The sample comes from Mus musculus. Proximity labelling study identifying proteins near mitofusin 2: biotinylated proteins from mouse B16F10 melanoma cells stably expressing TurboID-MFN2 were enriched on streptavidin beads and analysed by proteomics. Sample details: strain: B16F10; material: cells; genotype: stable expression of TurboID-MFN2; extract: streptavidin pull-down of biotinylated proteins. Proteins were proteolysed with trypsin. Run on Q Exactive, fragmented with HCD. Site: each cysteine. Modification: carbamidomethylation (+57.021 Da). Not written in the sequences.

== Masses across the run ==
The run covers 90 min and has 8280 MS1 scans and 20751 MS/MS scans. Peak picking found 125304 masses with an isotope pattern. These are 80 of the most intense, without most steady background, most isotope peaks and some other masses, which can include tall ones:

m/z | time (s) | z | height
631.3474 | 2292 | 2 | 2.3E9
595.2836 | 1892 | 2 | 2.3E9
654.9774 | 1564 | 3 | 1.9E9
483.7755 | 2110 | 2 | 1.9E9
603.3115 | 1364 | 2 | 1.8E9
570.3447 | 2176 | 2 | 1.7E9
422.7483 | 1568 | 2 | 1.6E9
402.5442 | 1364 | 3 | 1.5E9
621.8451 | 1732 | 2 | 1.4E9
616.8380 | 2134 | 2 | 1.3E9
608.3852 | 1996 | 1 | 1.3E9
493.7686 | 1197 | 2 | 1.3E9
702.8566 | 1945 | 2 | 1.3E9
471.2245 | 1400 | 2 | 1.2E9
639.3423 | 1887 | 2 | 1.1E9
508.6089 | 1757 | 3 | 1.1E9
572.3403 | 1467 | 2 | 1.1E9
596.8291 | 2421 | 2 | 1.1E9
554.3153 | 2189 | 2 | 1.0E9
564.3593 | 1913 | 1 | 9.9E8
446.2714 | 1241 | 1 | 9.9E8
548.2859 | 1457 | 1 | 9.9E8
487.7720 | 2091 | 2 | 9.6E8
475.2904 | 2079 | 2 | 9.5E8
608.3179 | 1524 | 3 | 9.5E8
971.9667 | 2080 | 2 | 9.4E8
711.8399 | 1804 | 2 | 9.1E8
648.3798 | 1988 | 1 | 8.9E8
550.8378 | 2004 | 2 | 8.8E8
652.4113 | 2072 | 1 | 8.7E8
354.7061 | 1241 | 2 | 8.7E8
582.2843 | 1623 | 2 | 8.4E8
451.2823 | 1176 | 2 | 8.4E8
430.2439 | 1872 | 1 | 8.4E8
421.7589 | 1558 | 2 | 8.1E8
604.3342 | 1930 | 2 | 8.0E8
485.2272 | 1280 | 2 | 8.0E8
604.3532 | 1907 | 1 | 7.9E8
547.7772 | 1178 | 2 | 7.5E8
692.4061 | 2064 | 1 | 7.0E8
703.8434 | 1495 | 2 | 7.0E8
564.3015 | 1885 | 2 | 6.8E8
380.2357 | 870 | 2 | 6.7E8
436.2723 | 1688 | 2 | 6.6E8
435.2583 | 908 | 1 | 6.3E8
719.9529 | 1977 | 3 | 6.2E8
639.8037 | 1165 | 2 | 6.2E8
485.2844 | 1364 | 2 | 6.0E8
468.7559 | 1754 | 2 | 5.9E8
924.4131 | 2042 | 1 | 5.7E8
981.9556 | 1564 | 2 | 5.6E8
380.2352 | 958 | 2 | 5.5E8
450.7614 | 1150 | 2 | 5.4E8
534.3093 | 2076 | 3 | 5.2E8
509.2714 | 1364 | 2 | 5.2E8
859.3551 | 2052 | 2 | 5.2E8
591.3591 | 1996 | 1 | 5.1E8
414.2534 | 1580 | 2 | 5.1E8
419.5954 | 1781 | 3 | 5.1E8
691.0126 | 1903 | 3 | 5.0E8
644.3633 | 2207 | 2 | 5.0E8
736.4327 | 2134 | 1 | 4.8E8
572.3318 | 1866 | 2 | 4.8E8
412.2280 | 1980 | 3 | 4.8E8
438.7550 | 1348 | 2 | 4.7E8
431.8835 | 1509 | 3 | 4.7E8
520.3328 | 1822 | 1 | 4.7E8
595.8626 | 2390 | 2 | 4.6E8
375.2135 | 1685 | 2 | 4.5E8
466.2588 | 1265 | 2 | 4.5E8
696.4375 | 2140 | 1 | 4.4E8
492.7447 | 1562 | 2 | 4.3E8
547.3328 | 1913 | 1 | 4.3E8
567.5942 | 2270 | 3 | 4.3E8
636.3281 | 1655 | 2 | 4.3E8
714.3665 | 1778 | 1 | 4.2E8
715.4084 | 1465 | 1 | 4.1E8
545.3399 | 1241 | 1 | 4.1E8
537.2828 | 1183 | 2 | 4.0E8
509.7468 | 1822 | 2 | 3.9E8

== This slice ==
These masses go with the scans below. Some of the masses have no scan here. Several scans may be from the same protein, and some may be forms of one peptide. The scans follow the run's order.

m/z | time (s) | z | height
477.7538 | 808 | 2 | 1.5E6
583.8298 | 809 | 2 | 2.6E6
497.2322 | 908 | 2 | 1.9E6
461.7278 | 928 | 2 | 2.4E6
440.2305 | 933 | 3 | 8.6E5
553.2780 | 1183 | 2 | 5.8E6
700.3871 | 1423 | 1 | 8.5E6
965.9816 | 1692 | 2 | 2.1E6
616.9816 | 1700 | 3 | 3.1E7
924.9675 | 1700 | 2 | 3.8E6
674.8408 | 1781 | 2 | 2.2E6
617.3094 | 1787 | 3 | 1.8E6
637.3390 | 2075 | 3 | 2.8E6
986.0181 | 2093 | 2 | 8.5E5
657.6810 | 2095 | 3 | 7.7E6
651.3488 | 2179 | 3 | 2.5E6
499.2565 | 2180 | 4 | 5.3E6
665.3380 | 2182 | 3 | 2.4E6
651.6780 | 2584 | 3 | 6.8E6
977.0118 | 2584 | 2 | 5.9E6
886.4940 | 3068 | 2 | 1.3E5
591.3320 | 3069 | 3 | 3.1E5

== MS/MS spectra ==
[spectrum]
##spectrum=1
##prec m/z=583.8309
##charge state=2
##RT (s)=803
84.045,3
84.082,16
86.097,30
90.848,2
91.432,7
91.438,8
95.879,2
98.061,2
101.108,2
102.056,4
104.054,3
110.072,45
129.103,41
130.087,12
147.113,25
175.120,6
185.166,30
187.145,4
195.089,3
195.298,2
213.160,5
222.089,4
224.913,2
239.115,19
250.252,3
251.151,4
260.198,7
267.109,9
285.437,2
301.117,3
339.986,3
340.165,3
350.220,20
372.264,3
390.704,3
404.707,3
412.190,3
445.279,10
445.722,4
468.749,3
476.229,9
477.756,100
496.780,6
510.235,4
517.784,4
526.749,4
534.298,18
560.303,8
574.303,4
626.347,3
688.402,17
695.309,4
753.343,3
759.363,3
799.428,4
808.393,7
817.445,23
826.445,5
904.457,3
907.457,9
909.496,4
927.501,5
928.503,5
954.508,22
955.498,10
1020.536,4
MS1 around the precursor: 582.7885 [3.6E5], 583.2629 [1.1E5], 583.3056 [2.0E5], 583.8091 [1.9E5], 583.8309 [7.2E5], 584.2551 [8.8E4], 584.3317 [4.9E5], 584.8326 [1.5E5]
Shortlist:
1. VIHEKDGQIK | firm, 99%
Peak labels:
* 84.045 = imm E-H2O
* 84.082 = imm K-NH3
* 86.097 = imm L/I
* 101.108 = imm K
* 102.056 = imm E
* 110.072 = imm H
* 129.103 = y1-H2O
* 130.087 = y1-NH3
* 147.113 = y1
* 185.166 = a2
* 213.160 = b2
* 239.115 = int. HE-CO
* 251.151 = int. IH
* 260.198 = y2
* 267.109 = int. HE
* 301.117 = int. DGQ
* 350.220 = b3
* 445.279 = y4
* 445.722 = b8-NH3++
* 468.749 = y8-H2O++
* 477.756 = y8++
* 510.235 = int. HEKD
* 534.298 = y9++
* 560.303 = y5
* 688.402 = y6
* 799.428 = y7-H2O
* 817.445 = y7
* 954.508 = y8

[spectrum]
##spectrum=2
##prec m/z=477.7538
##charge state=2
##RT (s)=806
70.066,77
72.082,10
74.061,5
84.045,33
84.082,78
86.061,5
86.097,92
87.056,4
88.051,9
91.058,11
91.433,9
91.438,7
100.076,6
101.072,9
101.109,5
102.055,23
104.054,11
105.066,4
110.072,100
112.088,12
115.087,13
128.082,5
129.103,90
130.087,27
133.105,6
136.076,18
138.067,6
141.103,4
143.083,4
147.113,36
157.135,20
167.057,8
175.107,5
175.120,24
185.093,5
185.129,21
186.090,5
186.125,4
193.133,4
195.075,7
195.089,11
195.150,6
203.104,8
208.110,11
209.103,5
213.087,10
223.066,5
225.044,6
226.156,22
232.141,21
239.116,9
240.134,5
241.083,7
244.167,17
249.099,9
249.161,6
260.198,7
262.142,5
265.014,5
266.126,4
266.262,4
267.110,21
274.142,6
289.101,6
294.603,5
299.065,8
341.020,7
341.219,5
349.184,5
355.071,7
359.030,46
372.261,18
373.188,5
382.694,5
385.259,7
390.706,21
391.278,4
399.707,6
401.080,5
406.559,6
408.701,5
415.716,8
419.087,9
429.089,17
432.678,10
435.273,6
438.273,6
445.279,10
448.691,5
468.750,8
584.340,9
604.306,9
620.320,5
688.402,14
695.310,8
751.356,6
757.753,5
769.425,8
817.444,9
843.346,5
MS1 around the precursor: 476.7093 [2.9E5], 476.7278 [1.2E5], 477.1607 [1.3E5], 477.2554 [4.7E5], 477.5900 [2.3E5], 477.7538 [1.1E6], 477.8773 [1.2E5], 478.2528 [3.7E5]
Relative to scan 1, the neutral mass is about 212.15 Da lighter. The two peak together, so the shorter may have broken off the longer in the ion source. Shared peaks include that scan's y1, y2, y4, y6 and y7.
Shortlist:
1. HEKDGQIK | tentative, 55%
2. another sequence or form | tentative, 45%
Peak labels:
* 84.045 = imm E-H2O
* 84.082 = imm K-NH3
* 86.097 = imm L/I
* 101.072 = imm Q
* 101.109 = imm K
* 102.055 = imm E
* 110.072 = imm H
* 129.103 = y1-H2O
* 130.087 = y1-NH3
* 147.113 = y1
* 239.116 = a2
* 249.099 = b2-H2O
* 260.198 = y2
* 267.110 = b2
* 445.279 = y4
* 468.750 = parent-H2O++
* 688.402 = y6
* 695.310 = b6
* 817.444 = y7

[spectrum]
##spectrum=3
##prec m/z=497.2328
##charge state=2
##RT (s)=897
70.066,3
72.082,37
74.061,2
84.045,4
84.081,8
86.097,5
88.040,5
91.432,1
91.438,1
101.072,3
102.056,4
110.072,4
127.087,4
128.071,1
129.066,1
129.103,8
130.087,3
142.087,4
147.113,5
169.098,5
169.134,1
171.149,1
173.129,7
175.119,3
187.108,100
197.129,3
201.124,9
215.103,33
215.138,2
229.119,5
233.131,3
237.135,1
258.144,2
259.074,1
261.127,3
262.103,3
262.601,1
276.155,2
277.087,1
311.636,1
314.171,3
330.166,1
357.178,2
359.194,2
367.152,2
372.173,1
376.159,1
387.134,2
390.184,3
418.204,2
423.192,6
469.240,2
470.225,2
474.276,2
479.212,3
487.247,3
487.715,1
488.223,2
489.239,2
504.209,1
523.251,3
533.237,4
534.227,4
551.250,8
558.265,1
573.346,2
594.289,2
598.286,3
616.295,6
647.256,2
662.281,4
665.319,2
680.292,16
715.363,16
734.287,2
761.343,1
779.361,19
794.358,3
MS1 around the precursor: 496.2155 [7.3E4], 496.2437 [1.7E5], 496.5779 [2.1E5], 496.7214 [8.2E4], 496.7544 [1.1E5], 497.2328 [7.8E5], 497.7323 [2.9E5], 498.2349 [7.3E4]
Shortlist:
1. DVVEQM[Oxidation]EK | firm, 99%
Peak labels:
* 72.082 = imm V
* 84.045 = imm E-H2O
* 84.081 = imm K-NH3
* 88.040 = a1
* 101.072 = imm Q
* 102.056 = imm E
* 129.103 = y1-H2O
* 130.087 = y1-NH3
* 147.113 = y1
* 187.108 = a2
* 201.124 = int. VE-CO
* 215.103 = b2
* 229.119 = int. VE
* 258.144 = y2-H2O
* 259.074 = int. M[Oxidation]E-H2O
* 276.155 = y2
* 277.087 = int. M[Oxidation]E
* 314.171 = b3
* 357.178 = int. VEQ
* 359.194 = y3-CH4SO
* 390.184 = y6++
* 423.192 = y3
* 488.223 = parent-H2O++
* 504.209 = int. VEQM[Oxidation]
* 533.237 = y4-H2O
* 534.227 = y4-NH3
* 551.250 = y4
* 616.295 = y5-CH4SO
* 662.281 = y5-H2O
* 680.292 = y5
* 715.363 = y6-CH4SO
* 761.343 = y6-H2O
* 779.361 = y6

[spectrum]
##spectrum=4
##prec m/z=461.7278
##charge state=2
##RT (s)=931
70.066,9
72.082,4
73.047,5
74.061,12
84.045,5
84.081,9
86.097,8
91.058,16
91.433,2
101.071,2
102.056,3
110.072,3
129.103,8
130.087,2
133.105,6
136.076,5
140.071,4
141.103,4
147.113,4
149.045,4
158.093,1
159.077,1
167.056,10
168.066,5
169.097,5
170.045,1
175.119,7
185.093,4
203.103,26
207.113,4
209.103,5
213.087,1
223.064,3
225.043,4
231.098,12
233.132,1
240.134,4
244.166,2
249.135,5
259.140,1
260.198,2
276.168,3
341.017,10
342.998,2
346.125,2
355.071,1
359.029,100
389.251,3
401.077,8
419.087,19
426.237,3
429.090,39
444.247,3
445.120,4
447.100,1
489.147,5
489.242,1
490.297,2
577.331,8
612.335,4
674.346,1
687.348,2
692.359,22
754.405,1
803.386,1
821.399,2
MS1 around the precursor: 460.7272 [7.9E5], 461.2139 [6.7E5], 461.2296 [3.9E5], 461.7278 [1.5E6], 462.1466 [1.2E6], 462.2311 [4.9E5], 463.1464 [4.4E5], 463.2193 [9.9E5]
Shortlist:
1. TEN[Deamidated]STLTR | firm, 99%
Peak labels:
* 74.061 = a1
* 84.045 = imm E-H2O
* 86.097 = imm L/I
* 102.056 = imm E
* 158.093 = y1-NH3
* 175.119 = y1
* 203.103 = a2
* 213.087 = b2-H2O
* 231.098 = b2
* 259.140 = y2-NH3
* 276.168 = y2
* 346.125 = b3
* 389.251 = y3
* 490.297 = y4
* 577.331 = y5
* 674.346 = y6-H2O
* 692.359 = y6
* 803.386 = y7-H2O
* 821.399 = y7

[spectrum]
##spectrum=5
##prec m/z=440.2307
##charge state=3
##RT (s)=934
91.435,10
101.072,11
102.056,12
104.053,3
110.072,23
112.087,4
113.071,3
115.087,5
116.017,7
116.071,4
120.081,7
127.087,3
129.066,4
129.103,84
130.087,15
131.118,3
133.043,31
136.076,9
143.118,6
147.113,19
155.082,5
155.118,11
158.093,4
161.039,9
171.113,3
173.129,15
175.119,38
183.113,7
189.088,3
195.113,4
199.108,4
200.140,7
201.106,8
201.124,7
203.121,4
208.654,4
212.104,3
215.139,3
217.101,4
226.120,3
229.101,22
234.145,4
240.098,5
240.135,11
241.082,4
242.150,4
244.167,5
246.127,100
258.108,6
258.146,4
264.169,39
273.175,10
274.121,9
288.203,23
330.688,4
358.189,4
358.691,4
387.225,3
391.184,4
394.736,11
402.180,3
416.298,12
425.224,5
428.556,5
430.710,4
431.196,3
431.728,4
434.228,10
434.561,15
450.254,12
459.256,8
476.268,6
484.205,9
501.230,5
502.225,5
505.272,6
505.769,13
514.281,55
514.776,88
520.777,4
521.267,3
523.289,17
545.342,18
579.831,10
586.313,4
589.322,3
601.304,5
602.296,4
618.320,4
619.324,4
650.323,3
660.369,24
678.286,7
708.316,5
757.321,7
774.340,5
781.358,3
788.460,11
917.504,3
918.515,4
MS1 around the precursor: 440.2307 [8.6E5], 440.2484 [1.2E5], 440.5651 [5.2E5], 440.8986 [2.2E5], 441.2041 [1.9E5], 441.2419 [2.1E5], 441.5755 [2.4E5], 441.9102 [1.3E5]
Shortlist:
1. CIQEKDEKLR | firm, 99%
Peak labels:
* 101.072 = imm Q
* 102.056 = imm E
* 112.087 = imm R-NH3
* 133.043 = a1
* 158.093 = y1-NH3
* 175.119 = y1
* 200.140 = y3-NH3++
* 208.654 = y3++
* 240.098 = int. QE-H2O
* 240.135 = int. EK-H2O
* 242.150 = int. IQ
* 246.127 = a2
* 258.108 = int. QE
* 258.146 = int. EK
* 264.169 = y4-H2O++
* 273.175 = y4++
* 274.121 = b2
* 288.203 = y2
* 330.688 = y5++
* 394.736 = y6++
* 402.180 = b3
* 416.298 = y3
* 434.228 = parent-H2O+++
* 434.561 = parent-NH3+++
* 450.254 = y7-H2O++
* 459.256 = y7++
* 501.230 = int. QEKD
* 514.281 = y8-H2O++
* 514.776 = y8-NH3++
* 523.289 = y8++
* 545.342 = y4
* 579.831 = y9++
* 660.369 = y5
* 757.321 = b6-NH3
* 774.340 = b6
* 788.460 = y6
* 917.504 = y7

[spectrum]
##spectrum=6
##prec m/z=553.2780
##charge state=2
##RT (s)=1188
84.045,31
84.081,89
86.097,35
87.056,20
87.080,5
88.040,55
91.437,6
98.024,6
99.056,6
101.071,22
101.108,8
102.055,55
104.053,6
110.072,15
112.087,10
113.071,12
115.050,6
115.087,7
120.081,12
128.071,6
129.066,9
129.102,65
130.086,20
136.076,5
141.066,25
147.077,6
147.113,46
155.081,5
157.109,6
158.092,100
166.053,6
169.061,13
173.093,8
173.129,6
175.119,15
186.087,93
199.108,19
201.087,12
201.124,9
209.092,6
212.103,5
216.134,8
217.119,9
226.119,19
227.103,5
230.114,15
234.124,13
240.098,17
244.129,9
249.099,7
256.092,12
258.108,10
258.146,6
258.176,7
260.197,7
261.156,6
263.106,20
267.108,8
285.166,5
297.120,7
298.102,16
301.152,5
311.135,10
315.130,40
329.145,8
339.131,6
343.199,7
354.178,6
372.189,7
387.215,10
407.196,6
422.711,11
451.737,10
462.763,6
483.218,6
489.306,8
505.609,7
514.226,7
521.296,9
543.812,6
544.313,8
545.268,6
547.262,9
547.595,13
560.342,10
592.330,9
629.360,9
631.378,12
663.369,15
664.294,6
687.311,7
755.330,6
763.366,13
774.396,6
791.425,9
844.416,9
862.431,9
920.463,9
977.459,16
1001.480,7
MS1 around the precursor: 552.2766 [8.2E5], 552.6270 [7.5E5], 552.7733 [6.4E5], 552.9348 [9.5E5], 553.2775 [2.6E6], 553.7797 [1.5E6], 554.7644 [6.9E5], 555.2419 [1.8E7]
Shortlist:
1. KDVVEQMEK | fair, 80%
2. another sequence or form | speculative, 20%
Peak labels:
* 84.045 = imm E-H2O
* 84.081 = imm K-NH3
* 88.040 = imm D
* 101.071 = imm Q
* 101.108 = a1
* 102.055 = imm E
* 104.053 = imm M
* 129.102 = y1-H2O
* 130.086 = y1-NH3
* 147.113 = y1
* 216.134 = a2
* 226.119 = b2-H2O
* 227.103 = b2-NH3
* 244.129 = b2
* 258.146 = y2-H2O
* 343.199 = b3
* 407.196 = y3
* 422.711 = y7-H2O++
* 664.294 = y5
* 763.366 = y6
* 844.416 = y7-H2O
* 862.431 = y7
* 977.459 = y8

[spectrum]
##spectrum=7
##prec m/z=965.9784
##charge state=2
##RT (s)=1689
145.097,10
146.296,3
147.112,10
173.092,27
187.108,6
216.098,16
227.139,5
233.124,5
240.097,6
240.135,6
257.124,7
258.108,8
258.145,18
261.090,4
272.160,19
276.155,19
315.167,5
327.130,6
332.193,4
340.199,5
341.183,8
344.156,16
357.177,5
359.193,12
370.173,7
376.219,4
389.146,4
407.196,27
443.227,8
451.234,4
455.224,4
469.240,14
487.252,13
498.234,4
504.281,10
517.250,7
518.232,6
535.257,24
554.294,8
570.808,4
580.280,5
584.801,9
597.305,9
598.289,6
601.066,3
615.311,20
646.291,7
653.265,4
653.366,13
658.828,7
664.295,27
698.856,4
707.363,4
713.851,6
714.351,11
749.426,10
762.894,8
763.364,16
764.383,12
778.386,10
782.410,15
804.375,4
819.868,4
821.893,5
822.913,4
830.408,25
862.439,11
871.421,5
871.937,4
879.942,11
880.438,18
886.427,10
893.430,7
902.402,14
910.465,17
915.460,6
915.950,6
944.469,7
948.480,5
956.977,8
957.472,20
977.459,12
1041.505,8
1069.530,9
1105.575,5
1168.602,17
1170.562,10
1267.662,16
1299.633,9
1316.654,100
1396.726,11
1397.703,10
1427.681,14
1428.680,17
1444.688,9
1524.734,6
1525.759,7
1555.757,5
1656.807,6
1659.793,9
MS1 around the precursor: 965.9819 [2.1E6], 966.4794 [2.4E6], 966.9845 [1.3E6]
Shortlist:
1. TAVSQQPNKDVVEQMEK | firm, 99%
Peak labels:
* 145.097 = a2
* 147.112 = y1
* 173.092 = b2
* 187.108 = int. VS
* 216.098 = int. SQ
* 240.097 = int. EQ-H2O
* 257.124 = int. QQ
* 258.108 = int. EQ
* 258.145 = y2-H2O
* 261.090 = int. ME
* 272.160 = b3
* 276.155 = y2
* 315.167 = int. VSQ
* 340.199 = int. PNK
* 341.183 = b4-H2O
* 344.156 = int. SQQ
* 357.177 = int. VEQ
* 359.193 = b4
* 389.146 = int. EQM
* 407.196 = y3
* 443.227 = int. VSQQ
* 455.224 = int. PNKD
* 469.240 = b5-H2O
* 487.252 = b5
* 517.250 = y4-H2O
* 518.232 = y4-NH3
* 535.257 = y4
* 554.294 = int. PNKDV
* 584.801 = b11++
* 597.305 = b6-H2O
* 598.289 = b6-NH3
* 615.311 = b6
* 646.291 = y5-H2O
* 653.366 = int. PNKDVV
* 658.828 = y11++
* 664.295 = y5
* 698.856 = b13++
* 713.851 = y12-H2O++
* 714.351 = y12-NH3++
* 762.894 = b14++
* 763.364 = y6
* 778.386 = y13-NH3++
* 821.893 = y14-NH3++
* 830.408 = y14++
* 862.439 = y7
* 871.421 = y15-NH3++
* 879.942 = y15++
* 880.438 = y15++ isotope
* 915.460 = y16++
* 956.977 = parent-H2O++
* 957.472 = parent-NH3++
* 977.459 = y8
* 1069.530 = b10
* 1105.575 = y9
* 1168.602 = b11
* 1267.662 = b12
* 1299.633 = y11-NH3
* 1316.654 = y11
* 1396.726 = b13
* 1427.681 = y12-NH3
* 1428.680 = y12-NH3 isotope
* 1444.688 = y12
* 1555.757 = y13-NH3
* 1659.793 = y14

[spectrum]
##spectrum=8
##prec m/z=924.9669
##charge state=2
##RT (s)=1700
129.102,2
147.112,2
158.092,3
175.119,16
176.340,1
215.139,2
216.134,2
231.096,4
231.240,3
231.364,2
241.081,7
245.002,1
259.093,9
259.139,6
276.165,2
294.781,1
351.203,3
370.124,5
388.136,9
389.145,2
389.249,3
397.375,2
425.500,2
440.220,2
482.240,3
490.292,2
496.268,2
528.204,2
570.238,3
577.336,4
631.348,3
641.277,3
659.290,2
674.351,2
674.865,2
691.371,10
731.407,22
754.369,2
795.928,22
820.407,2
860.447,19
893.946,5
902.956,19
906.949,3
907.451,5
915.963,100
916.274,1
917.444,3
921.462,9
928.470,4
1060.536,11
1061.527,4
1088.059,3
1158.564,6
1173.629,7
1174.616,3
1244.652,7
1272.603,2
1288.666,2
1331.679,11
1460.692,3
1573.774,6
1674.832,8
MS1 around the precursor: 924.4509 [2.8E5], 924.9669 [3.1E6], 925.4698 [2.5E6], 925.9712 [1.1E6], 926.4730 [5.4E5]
Relative to scan 4, this peptide measures about 926.48 Da heavier. The peaks in common include scan 4's y1, y2, y3, y4 and y5. Moved by the same mass: that scan's b3 to 1272.603 (b11 here).
Shortlist:
1. EEELSAIRTENSTLTR | firm, 99%
Peak labels:
* 158.092 = y1-NH3
* 175.119 = y1
* 215.139 = int. TL
* 231.096 = a2
* 241.081 = b2-H2O
* 259.093 = b2
* 259.139 = y2-NH3
* 276.165 = y2
* 370.124 = b3-H2O
* 388.136 = b3
* 389.249 = y3
* 490.292 = y4
* 570.238 = b5-H2O
* 577.336 = y5
* 631.348 = y11++
* 641.277 = b6-H2O
* 659.290 = b6
* 674.351 = y6-NH3
* 674.865 = y12++
* 691.371 = y6
* 731.407 = y13++
* 754.369 = b7-H2O
* 795.928 = y14++
* 820.407 = y7
* 860.447 = y15++
* 915.963 = parent-H2O++
* 921.462 = y8
* 928.470 = b8
* 1060.536 = y9-NH3
* 1158.564 = b10
* 1173.629 = y10-NH3
* 1244.652 = y11-NH3
* 1272.603 = b11
* 1331.679 = y12-NH3
* 1460.692 = b13
* 1573.774 = b14
* 1674.832 = b15

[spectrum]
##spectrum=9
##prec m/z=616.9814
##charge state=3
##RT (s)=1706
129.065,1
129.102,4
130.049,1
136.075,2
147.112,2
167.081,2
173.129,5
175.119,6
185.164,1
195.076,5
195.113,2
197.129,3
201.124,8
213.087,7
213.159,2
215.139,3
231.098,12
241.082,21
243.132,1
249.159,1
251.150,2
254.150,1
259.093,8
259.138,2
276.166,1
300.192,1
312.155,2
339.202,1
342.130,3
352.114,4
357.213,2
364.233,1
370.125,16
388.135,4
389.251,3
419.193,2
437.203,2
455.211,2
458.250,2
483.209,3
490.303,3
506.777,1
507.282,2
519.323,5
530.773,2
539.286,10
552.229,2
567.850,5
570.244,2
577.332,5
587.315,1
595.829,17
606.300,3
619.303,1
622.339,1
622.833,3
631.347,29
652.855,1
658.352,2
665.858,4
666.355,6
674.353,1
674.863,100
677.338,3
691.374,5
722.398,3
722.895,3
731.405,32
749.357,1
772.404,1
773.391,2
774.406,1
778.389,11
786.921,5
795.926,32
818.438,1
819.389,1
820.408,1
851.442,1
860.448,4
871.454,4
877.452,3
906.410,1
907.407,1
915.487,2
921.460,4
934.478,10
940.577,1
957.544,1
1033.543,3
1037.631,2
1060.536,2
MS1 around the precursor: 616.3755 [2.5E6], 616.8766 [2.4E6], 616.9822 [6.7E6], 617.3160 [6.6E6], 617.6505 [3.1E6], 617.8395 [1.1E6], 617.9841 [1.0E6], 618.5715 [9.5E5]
Same neutral mass as scan 8, at another charge and at about the same time. Recurring here: that scan's y5, y6, y8, y11++, y12++, y13++, y14++ and y15++.
Shortlist:
1. EEELSAIRTENSTLTR | firm, 99%
Peak labels:
* 173.129 = int. LS-CO
* 175.119 = y1
* 197.129 = int. TL-H2O
* 201.124 = int. LS
* 215.139 = int. TL
* 231.098 = a2
* 241.082 = b2-H2O
* 243.132 = int. EL
* 259.093 = b2
* 259.138 = y2-NH3
* 276.166 = y2
* 370.125 = b3-H2O
* 388.135 = b3
* 389.251 = y3
* 483.209 = b4-H2O
* 490.303 = y4
* 530.773 = y9-NH3++
* 539.286 = y9++
* 570.244 = b5-H2O
* 577.332 = y5
* 587.315 = y10-NH3++
* 595.829 = y10++
* 622.339 = y11-H2O++
* 622.833 = y11-NH3++
* 631.347 = y11++
* 665.858 = y12-H2O++
* 666.355 = y12-NH3++
* 674.353 = y6-NH3
* 674.863 = y12++
* 691.374 = y6
* 722.398 = y13-H2O++
* 722.895 = y13-NH3++
* 731.405 = y13++
* 778.389 = b14-H2O++
* 786.921 = y14-H2O++
* 795.926 = y14++
* 851.442 = y15-H2O++
* 860.448 = y15++
* 921.460 = y8
* 1060.536 = y9-NH3

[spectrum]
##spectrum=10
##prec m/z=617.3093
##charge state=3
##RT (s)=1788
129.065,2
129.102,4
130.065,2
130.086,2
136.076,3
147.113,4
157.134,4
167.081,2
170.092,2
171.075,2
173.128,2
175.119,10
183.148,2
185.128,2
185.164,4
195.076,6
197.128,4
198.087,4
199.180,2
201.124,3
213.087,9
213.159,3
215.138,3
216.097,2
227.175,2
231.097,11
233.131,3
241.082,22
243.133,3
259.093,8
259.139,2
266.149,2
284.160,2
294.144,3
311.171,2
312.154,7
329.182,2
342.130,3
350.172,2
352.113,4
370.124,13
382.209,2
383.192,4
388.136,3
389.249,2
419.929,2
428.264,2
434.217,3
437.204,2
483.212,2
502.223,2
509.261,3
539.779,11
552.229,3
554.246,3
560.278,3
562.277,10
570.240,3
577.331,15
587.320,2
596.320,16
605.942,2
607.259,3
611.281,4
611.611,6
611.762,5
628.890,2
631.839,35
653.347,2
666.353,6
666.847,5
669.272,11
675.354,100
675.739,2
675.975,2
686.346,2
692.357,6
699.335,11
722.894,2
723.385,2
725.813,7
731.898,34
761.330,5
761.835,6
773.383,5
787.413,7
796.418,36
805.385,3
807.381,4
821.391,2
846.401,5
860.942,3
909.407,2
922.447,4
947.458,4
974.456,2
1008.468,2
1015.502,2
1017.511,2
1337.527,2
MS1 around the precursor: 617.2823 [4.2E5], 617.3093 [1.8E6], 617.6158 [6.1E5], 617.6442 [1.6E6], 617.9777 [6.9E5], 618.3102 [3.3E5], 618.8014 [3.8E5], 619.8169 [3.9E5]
Compared with scan 9, the neutral mass is about 0.98 Da heavier. Shared peaks include scan 9's b2, b3, y1, y3 and y5. Shifted by that mass, divided by the ion's charge: scan 9's y6 to 692.357, y8 to 922.447, y9++ to 539.779, y10++ to 596.320, y11++ to 631.839.
Shortlist:
1. EEELSAIRTEN[Deamidated]STLTR | firm, 99%
Peak labels:
* 157.134 = int. AI-CO
* 173.128 = int. LS-CO
* 175.119 = y1
* 185.128 = int. AI
* 197.128 = int. TL-H2O
* 201.124 = int. LS
* 215.138 = int. TL
* 231.097 = a2
* 241.082 = b2-H2O
* 243.133 = int. EL
* 259.093 = b2
* 259.139 = y2-NH3
* 370.124 = b3-H2O
* 388.136 = b3
* 389.249 = y3
* 428.264 = int. SAIR
* 483.212 = b4-H2O
* 502.223 = int. RTEN[Deamidated]
* 539.779 = y9++
* 570.240 = b5-H2O
* 577.331 = y5
* 587.320 = y10-H2O++
* 596.320 = y10++
* 631.839 = y11++
* 666.353 = y12-H2O++
* 666.847 = y12-NH3++
* 675.354 = y12++
* 692.357 = y6
* 722.894 = y13-H2O++
* 723.385 = y13-NH3++
* 731.898 = y13++
* 787.413 = y14-H2O++
* 796.418 = y14++
* 860.942 = y15++
* 922.447 = y8

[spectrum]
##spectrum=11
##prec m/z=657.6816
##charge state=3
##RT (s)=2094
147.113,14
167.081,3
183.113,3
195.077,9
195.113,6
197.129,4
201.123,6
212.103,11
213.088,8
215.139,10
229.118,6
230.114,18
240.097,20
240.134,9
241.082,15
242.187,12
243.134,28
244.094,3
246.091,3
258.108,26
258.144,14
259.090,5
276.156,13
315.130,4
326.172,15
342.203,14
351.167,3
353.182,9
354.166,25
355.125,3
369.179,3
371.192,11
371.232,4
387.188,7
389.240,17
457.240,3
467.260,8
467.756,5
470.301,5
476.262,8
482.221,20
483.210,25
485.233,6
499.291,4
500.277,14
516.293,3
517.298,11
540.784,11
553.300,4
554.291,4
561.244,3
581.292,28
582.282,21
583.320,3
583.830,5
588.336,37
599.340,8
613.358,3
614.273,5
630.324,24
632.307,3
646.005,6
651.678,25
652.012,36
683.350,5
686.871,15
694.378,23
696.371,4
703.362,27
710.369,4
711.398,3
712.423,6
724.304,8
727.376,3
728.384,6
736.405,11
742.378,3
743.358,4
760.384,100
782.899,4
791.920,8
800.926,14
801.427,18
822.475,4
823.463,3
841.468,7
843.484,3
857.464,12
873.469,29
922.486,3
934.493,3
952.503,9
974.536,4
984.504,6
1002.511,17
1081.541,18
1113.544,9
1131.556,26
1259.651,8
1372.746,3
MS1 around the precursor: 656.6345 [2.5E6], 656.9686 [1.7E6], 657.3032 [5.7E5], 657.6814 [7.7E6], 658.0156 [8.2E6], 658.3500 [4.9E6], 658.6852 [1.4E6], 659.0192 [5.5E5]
Shortlist:
1. QEIEVLKEEIGN[Deamidated]AQLEK | firm, 99%
Peak labels:
* 147.113 = y1
* 201.123 = int. EV-CO
* 215.139 = int. EI-CO
* 229.118 = int. EV
* 230.114 = a2
* 240.097 = b2-H2O
* 241.082 = b2-NH3
* 242.187 = int. LK
* 243.134 = int. EI
* 244.094 = int. GN[Deamidated]A
* 258.108 = b2
* 258.144 = y2-H2O
* 276.156 = y2
* 315.130 = int. N[Deamidated]AQ
* 342.203 = int. IEV
* 353.182 = b3-H2O
* 354.166 = b3-NH3
* 369.179 = int. KEE-H2O
* 371.192 = b3
* 371.232 = y3-H2O
* 387.188 = int. KEE
* 389.240 = y3
* 470.301 = int. EVLK
* 476.262 = b8-H2O++
* 482.221 = b4-H2O
* 483.210 = b4-NH3
* 499.291 = y4-H2O
* 500.277 = y4-NH3
* 517.298 = y4
* 540.784 = b9-H2O++
* 581.292 = b5-H2O
* 582.282 = b5-NH3
* 588.336 = y5
* 630.324 = y11++
* 651.678 = parent-H2O+++
* 652.012 = parent-NH3+++
* 683.350 = b12-H2O++
* 686.871 = y12++
* 694.378 = b6-H2O
* 703.362 = y6
* 736.405 = y13++
* 742.378 = y7-H2O
* 743.358 = y7-NH3
* 760.384 = y7
* 782.899 = b14-H2O++
* 791.920 = y14-H2O++
* 800.926 = y14++
* 801.427 = y14++ isotope
* 822.475 = b7-H2O
* 823.463 = b7-NH3
* 857.464 = y15++
* 873.469 = y8
* 952.503 = b8-NH3
* 984.504 = y9-H2O
* 1002.511 = y9
* 1081.541 = b9-NH3
* 1113.544 = y10-H2O
* 1131.556 = y10
* 1259.651 = y11

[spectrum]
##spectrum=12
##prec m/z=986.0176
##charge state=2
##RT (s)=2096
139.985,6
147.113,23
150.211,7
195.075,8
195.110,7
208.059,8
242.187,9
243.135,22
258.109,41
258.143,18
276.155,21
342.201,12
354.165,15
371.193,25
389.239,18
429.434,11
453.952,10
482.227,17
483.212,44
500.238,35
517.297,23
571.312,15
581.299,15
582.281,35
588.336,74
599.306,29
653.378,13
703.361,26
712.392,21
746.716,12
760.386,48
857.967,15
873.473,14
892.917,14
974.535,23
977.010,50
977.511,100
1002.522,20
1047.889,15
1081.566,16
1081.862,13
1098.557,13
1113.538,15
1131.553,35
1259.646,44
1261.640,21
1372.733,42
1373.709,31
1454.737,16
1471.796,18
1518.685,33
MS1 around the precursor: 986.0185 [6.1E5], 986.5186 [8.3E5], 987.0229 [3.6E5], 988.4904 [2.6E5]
Same neutral mass as scan 11, in a different charge state and at about the same time. Shared peaks include scan 11's y4, y5, y6, y7, y8, y9, y10 and y11.
Shortlist:
1. QEIEVLKEEIGN[Deamidated]AQLEK | firm, 99%
Peak labels:
* 147.113 = y1
* 242.187 = int. LK
* 243.135 = int. EI
* 258.109 = b2
* 258.143 = y2-H2O
* 276.155 = y2
* 342.201 = int. IEV
* 354.165 = b3-NH3
* 371.193 = b3
* 389.239 = y3
* 482.227 = b4-H2O
* 483.212 = b4-NH3
* 500.238 = b4
* 517.297 = y4
* 571.312 = y5-NH3
* 581.299 = b5-H2O
* 582.281 = b5-NH3
* 588.336 = y5
* 599.306 = b5
* 703.361 = y6
* 712.392 = b6
* 760.386 = y7
* 873.473 = y8
* 977.010 = parent-H2O++
* 977.511 = parent-NH3++
* 1002.522 = y9
* 1098.557 = b9
* 1113.538 = y10-H2O
* 1131.553 = y10
* 1259.646 = y11
* 1372.733 = y12
* 1454.737 = b13
* 1471.796 = y13

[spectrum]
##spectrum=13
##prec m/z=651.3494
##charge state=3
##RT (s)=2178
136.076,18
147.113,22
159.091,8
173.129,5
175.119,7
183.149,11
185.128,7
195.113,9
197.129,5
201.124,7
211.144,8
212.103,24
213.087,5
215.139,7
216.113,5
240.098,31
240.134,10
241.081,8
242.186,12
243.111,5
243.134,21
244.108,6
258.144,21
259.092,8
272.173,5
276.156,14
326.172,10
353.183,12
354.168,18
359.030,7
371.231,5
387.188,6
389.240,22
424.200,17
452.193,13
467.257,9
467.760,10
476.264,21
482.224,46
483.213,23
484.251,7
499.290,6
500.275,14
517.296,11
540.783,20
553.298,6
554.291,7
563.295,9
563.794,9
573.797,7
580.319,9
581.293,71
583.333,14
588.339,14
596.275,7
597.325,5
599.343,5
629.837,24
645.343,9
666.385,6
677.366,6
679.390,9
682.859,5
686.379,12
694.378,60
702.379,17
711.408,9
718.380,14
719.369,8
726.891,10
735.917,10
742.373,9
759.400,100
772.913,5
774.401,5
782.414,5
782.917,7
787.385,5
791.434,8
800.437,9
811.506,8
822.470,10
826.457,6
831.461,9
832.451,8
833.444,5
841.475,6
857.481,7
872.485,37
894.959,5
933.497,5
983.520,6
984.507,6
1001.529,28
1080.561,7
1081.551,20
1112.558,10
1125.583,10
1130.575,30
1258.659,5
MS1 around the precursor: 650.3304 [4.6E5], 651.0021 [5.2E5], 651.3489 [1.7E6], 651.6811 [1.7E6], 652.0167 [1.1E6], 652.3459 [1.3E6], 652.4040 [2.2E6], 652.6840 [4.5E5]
Relative to scan 12, this peptide measures about 18.99 Da lighter. Shared peaks include scan 12's y1, y2, y3, y4 and y5.
Shortlist:
1. QEIE[Dehydrated]VLKEEIGNAQLEK | good, 85%
2. another sequence or form | speculative, 15%
Peak labels:
* 147.113 = y1
* 215.139 = int. EI-CO
* 240.098 = b2-H2O
* 241.081 = b2-NH3
* 242.186 = int. LK
* 243.111 = int. GNA
* 243.134 = int. EI
* 258.144 = y2-H2O
* 259.092 = int. EE
* 276.156 = y2
* 353.183 = b3-H2O
* 354.168 = b3-NH3
* 371.231 = y3-H2O
* 387.188 = int. KEE
* 389.240 = y3
* 467.257 = b8-H2O++
* 467.760 = b8-H2O++ isotope
* 476.264 = b8++
* 482.224 = b4
* 499.290 = y4-H2O
* 500.275 = y4-NH3
* 517.296 = y4
* 540.783 = b9++
* 553.298 = a5
* 581.293 = b5
* 588.339 = y5
* 597.325 = b10++
* 629.837 = y11++
* 645.343 = parent-H2O+++
* 666.385 = a6
* 677.366 = y12-H2O++
* 682.859 = b12++
* 686.379 = y12++
* 694.378 = b6
* 702.379 = y6
* 718.380 = b13++
* 735.917 = y13++
* 742.373 = y7-NH3
* 759.400 = y7
* 782.414 = b14++
* 782.917 = y14-NH3++
* 791.434 = y14++
* 822.470 = b7
* 872.485 = y8
* 894.959 = b16-NH3++
* 933.497 = b8-H2O
* 983.520 = y9-H2O
* 984.507 = y9-NH3
* 1001.529 = y9
* 1080.561 = b9
* 1112.558 = y10-H2O
* 1130.575 = y10
* 1258.659 = y11

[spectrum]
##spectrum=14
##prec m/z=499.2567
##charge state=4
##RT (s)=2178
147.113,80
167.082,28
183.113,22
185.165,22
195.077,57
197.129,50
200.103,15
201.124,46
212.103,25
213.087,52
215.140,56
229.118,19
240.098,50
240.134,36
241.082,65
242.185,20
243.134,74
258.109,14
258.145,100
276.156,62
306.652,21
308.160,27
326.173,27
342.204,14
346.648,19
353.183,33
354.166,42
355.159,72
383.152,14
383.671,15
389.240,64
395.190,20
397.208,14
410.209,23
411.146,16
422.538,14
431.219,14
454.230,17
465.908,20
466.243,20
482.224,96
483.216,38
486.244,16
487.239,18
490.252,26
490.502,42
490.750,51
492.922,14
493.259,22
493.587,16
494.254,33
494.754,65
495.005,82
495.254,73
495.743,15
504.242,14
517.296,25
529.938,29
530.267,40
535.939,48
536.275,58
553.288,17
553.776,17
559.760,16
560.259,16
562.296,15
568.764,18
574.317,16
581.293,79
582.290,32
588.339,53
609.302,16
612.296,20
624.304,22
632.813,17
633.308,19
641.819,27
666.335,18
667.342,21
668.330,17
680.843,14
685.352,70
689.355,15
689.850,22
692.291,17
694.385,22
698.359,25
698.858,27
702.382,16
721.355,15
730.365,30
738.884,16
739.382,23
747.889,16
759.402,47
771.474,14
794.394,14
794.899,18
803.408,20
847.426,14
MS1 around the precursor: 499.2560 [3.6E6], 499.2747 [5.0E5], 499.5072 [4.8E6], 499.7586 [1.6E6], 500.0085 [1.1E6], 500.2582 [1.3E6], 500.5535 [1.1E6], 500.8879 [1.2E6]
Against scan 11, the neutral mass is about 22.97 Da heavier. The peaks in common include scan 11's b2, y1, y2, y3, y4 and y5. Moved by the same mass, divided by the ion's charge: scan 11's y11++ to 641.819, y12++ to 698.359, y13++ to 747.889.
Shortlist:
1. QEIEVLKEEIGNAQLEK, carrying an aluminium ion in place of three protons (+23.958 Da) at an undetermined site | good, 90%
Peak labels:
* 147.113 = y1
* 200.103 = int. AQ
* 201.124 = int. EV-CO
* 215.140 = int. EI-CO
* 229.118 = int. EV
* 240.098 = b2-H2O
* 241.082 = b2-NH3
* 242.185 = int. LK
* 243.134 = int. EI
* 258.109 = b2
* 258.145 = y2-H2O
* 276.156 = y2
* 342.204 = int. IEV
* 353.183 = b3-H2O
* 354.166 = b3-NH3
* 389.240 = y3
* 395.190 = int. LKE[Cation:Al]
* 411.146 = int. KE[Cation:Al]E
* 465.908 = y12+++
* 466.243 = y12+++ isotope
* 482.224 = b4-H2O
* 483.216 = b4-NH3
* 494.254 = int. VLKE[Cation:Al]
* 494.754 = parent-H2O++++
* 495.005 = parent-NH3++++
* 495.254 = parent-NH3++++ isotope
* 517.296 = y4
* 568.764 = y10-H2O++
* 581.293 = b5-H2O
* 588.339 = y5
* 609.302 = b10-H2O++
* 632.813 = y11-H2O++
* 633.308 = y11-NH3++
* 641.819 = y11++
* 685.352 = y6-NH3
* 689.355 = y12-H2O++
* 689.850 = y12-NH3++
* 694.385 = b6-H2O
* 698.359 = y12++
* 698.858 = y12++ isotope
* 702.382 = y6
* 730.365 = b13-H2O++
* 738.884 = y13-H2O++
* 739.382 = y13-NH3++
* 747.889 = y13++
* 759.402 = y7
* 794.394 = b14-H2O++
* 794.899 = b14-H2O++ isotope
* 803.408 = y14-H2O++

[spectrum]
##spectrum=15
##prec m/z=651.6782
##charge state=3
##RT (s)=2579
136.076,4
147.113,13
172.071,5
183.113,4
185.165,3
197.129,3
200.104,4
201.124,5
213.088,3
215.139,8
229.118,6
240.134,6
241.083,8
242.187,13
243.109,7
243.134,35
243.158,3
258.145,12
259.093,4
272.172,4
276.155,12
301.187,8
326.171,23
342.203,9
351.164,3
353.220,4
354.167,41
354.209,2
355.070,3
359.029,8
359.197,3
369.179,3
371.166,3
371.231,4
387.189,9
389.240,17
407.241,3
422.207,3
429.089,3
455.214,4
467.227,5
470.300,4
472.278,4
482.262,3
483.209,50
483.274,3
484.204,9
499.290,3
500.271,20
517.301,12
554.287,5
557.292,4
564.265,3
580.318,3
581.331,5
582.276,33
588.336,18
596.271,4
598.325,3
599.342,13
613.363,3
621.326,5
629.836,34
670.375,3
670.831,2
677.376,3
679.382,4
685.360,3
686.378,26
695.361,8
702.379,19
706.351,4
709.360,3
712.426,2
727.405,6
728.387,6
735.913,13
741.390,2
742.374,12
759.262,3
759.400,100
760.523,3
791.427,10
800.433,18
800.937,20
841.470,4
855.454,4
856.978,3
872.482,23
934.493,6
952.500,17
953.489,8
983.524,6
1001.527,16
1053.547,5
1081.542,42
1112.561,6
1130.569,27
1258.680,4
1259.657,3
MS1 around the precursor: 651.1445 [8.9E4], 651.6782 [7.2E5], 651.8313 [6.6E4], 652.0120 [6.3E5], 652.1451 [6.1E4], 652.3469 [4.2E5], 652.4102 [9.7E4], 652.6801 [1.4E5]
Compared with scan 13, this peptide measures about 0.99 Da heavier. Recurring here: that scan's y6, y7, y8, y9, y10, y11++, y12++ and y13++. Moved by the same mass: scan 13's b4 to 483.209, b5 to 582.276, b6 to 695.361, b9 to 1081.542.
Shortlist:
1. [Gln->pyro-Glu]-QEIEVLKEEIGNAQLEK | firm, 99%
Peak labels:
* 147.113 = y1
* 172.071 = int. GN
* 200.104 = int. AQ
* 201.124 = int. EV-CO
* 213.088 = a2
* 215.139 = int. EI-CO
* 229.118 = int. EV
* 241.083 = b2
* 242.187 = int. LK
* 243.109 = int. GNA
* 243.134 = int. EI
* 258.145 = y2-H2O
* 259.093 = int. EE
* 276.155 = y2
* 326.171 = a3
* 342.203 = int. IEV
* 354.167 = b3
* 369.179 = int. KEE-H2O
* 371.166 = int. GNAQ
* 371.231 = y3-H2O
* 387.189 = int. KEE
* 389.240 = y3
* 455.214 = a4
* 470.300 = int. EVLK
* 483.209 = b4
* 499.290 = y4-H2O
* 500.271 = y4-NH3
* 517.301 = y4
* 554.287 = a5
* 564.265 = b5-H2O
* 582.276 = b5
* 588.336 = y5
* 621.326 = y11-NH3++
* 629.836 = y11++
* 677.376 = y12-H2O++
* 686.378 = y12++
* 695.361 = b6
* 702.379 = y6
* 727.405 = y13-NH3++
* 735.913 = y13++
* 741.390 = y7-H2O
* 742.374 = y7-NH3
* 759.400 = y7
* 791.427 = y14-H2O++
* 800.433 = y14++
* 800.937 = y14++ isotope
* 855.454 = y8-NH3
* 856.978 = y15++
* 872.482 = y8
* 934.493 = b8-H2O
* 952.500 = b8
* 983.524 = y9-H2O
* 1001.527 = y9
* 1053.547 = a9
* 1081.542 = b9
* 1112.561 = y10-H2O
* 1130.569 = y10

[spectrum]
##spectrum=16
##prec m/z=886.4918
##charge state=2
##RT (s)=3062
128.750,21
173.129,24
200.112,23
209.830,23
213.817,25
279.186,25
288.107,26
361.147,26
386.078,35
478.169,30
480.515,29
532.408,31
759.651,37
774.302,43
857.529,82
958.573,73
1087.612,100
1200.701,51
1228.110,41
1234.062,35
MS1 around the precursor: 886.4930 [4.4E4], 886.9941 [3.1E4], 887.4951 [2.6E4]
Shortlist:
1. TVEELLETGLIQVATR | good, 90%
Peak labels:
* 173.129 = a2
* 857.529 = y8
* 958.573 = y9
* 1087.612 = y10
* 1200.701 = y11

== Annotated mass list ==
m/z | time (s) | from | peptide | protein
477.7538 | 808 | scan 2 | HEKDGQIK (uncertain) | Ktn1, if the peptide is right
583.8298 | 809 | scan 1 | VIHEKDGQIK | Ktn1
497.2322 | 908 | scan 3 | DVVEQM[Oxidation]EK | Ktn1
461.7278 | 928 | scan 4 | TEN[Deamidated]STLTR | Ktn1
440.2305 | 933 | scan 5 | CIQEKDEKLR | Ktn1
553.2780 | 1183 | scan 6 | KDVVEQMEK (uncertain) | Ktn1, if the peptide is right
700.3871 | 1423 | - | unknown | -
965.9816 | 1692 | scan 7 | TAVSQQPNKDVVEQMEK | Ktn1
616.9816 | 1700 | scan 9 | EEELSAIRTENSTLTR | Ktn1
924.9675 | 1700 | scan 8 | EEELSAIRTENSTLTR | Ktn1
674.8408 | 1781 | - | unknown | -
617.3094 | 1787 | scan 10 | EEELSAIRTEN[Deamidated]STLTR | Ktn1
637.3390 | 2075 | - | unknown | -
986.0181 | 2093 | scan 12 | QEIEVLKEEIGN[Deamidated]AQLEK | Ktn1
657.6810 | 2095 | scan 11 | QEIEVLKEEIGN[Deamidated]AQLEK | Ktn1
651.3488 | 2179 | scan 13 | QEIE[Dehydrated]VLKEEIGNAQLEK | Ktn1
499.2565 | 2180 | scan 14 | QEIEVLKEEIGNAQLEK with an aluminium ion in place of three protons (+23.958 Da) (unlocalised) | Ktn1
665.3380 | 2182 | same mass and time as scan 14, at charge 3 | QEIEVLKEEIGNAQLEK plus an aluminium ion in place of three protons (+23.958 Da), site not determined | Ktn1
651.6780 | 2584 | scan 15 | [Gln->pyro-Glu]-QEIEVLKEEIGNAQLEK | Ktn1
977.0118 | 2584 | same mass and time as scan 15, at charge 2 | [Gln->pyro-Glu]-QEIEVLKEEIGNAQLEK | Ktn1
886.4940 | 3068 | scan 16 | TVEELLETGLIQVATR | Ktn1
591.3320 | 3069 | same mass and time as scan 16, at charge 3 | TVEELLETGLIQVATR | Ktn1

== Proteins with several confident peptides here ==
- Scans 1, 3, 4, 5, 7, 8, 9, 10, 11, 12, 13, 14, 15 and 16: 8 peptides of Kinectin (Ktn1, Q61595). These scans cover residues 722-780, 805-814 and 839-855 of its 1327 residues. Scans 2 and 6 may belong here too.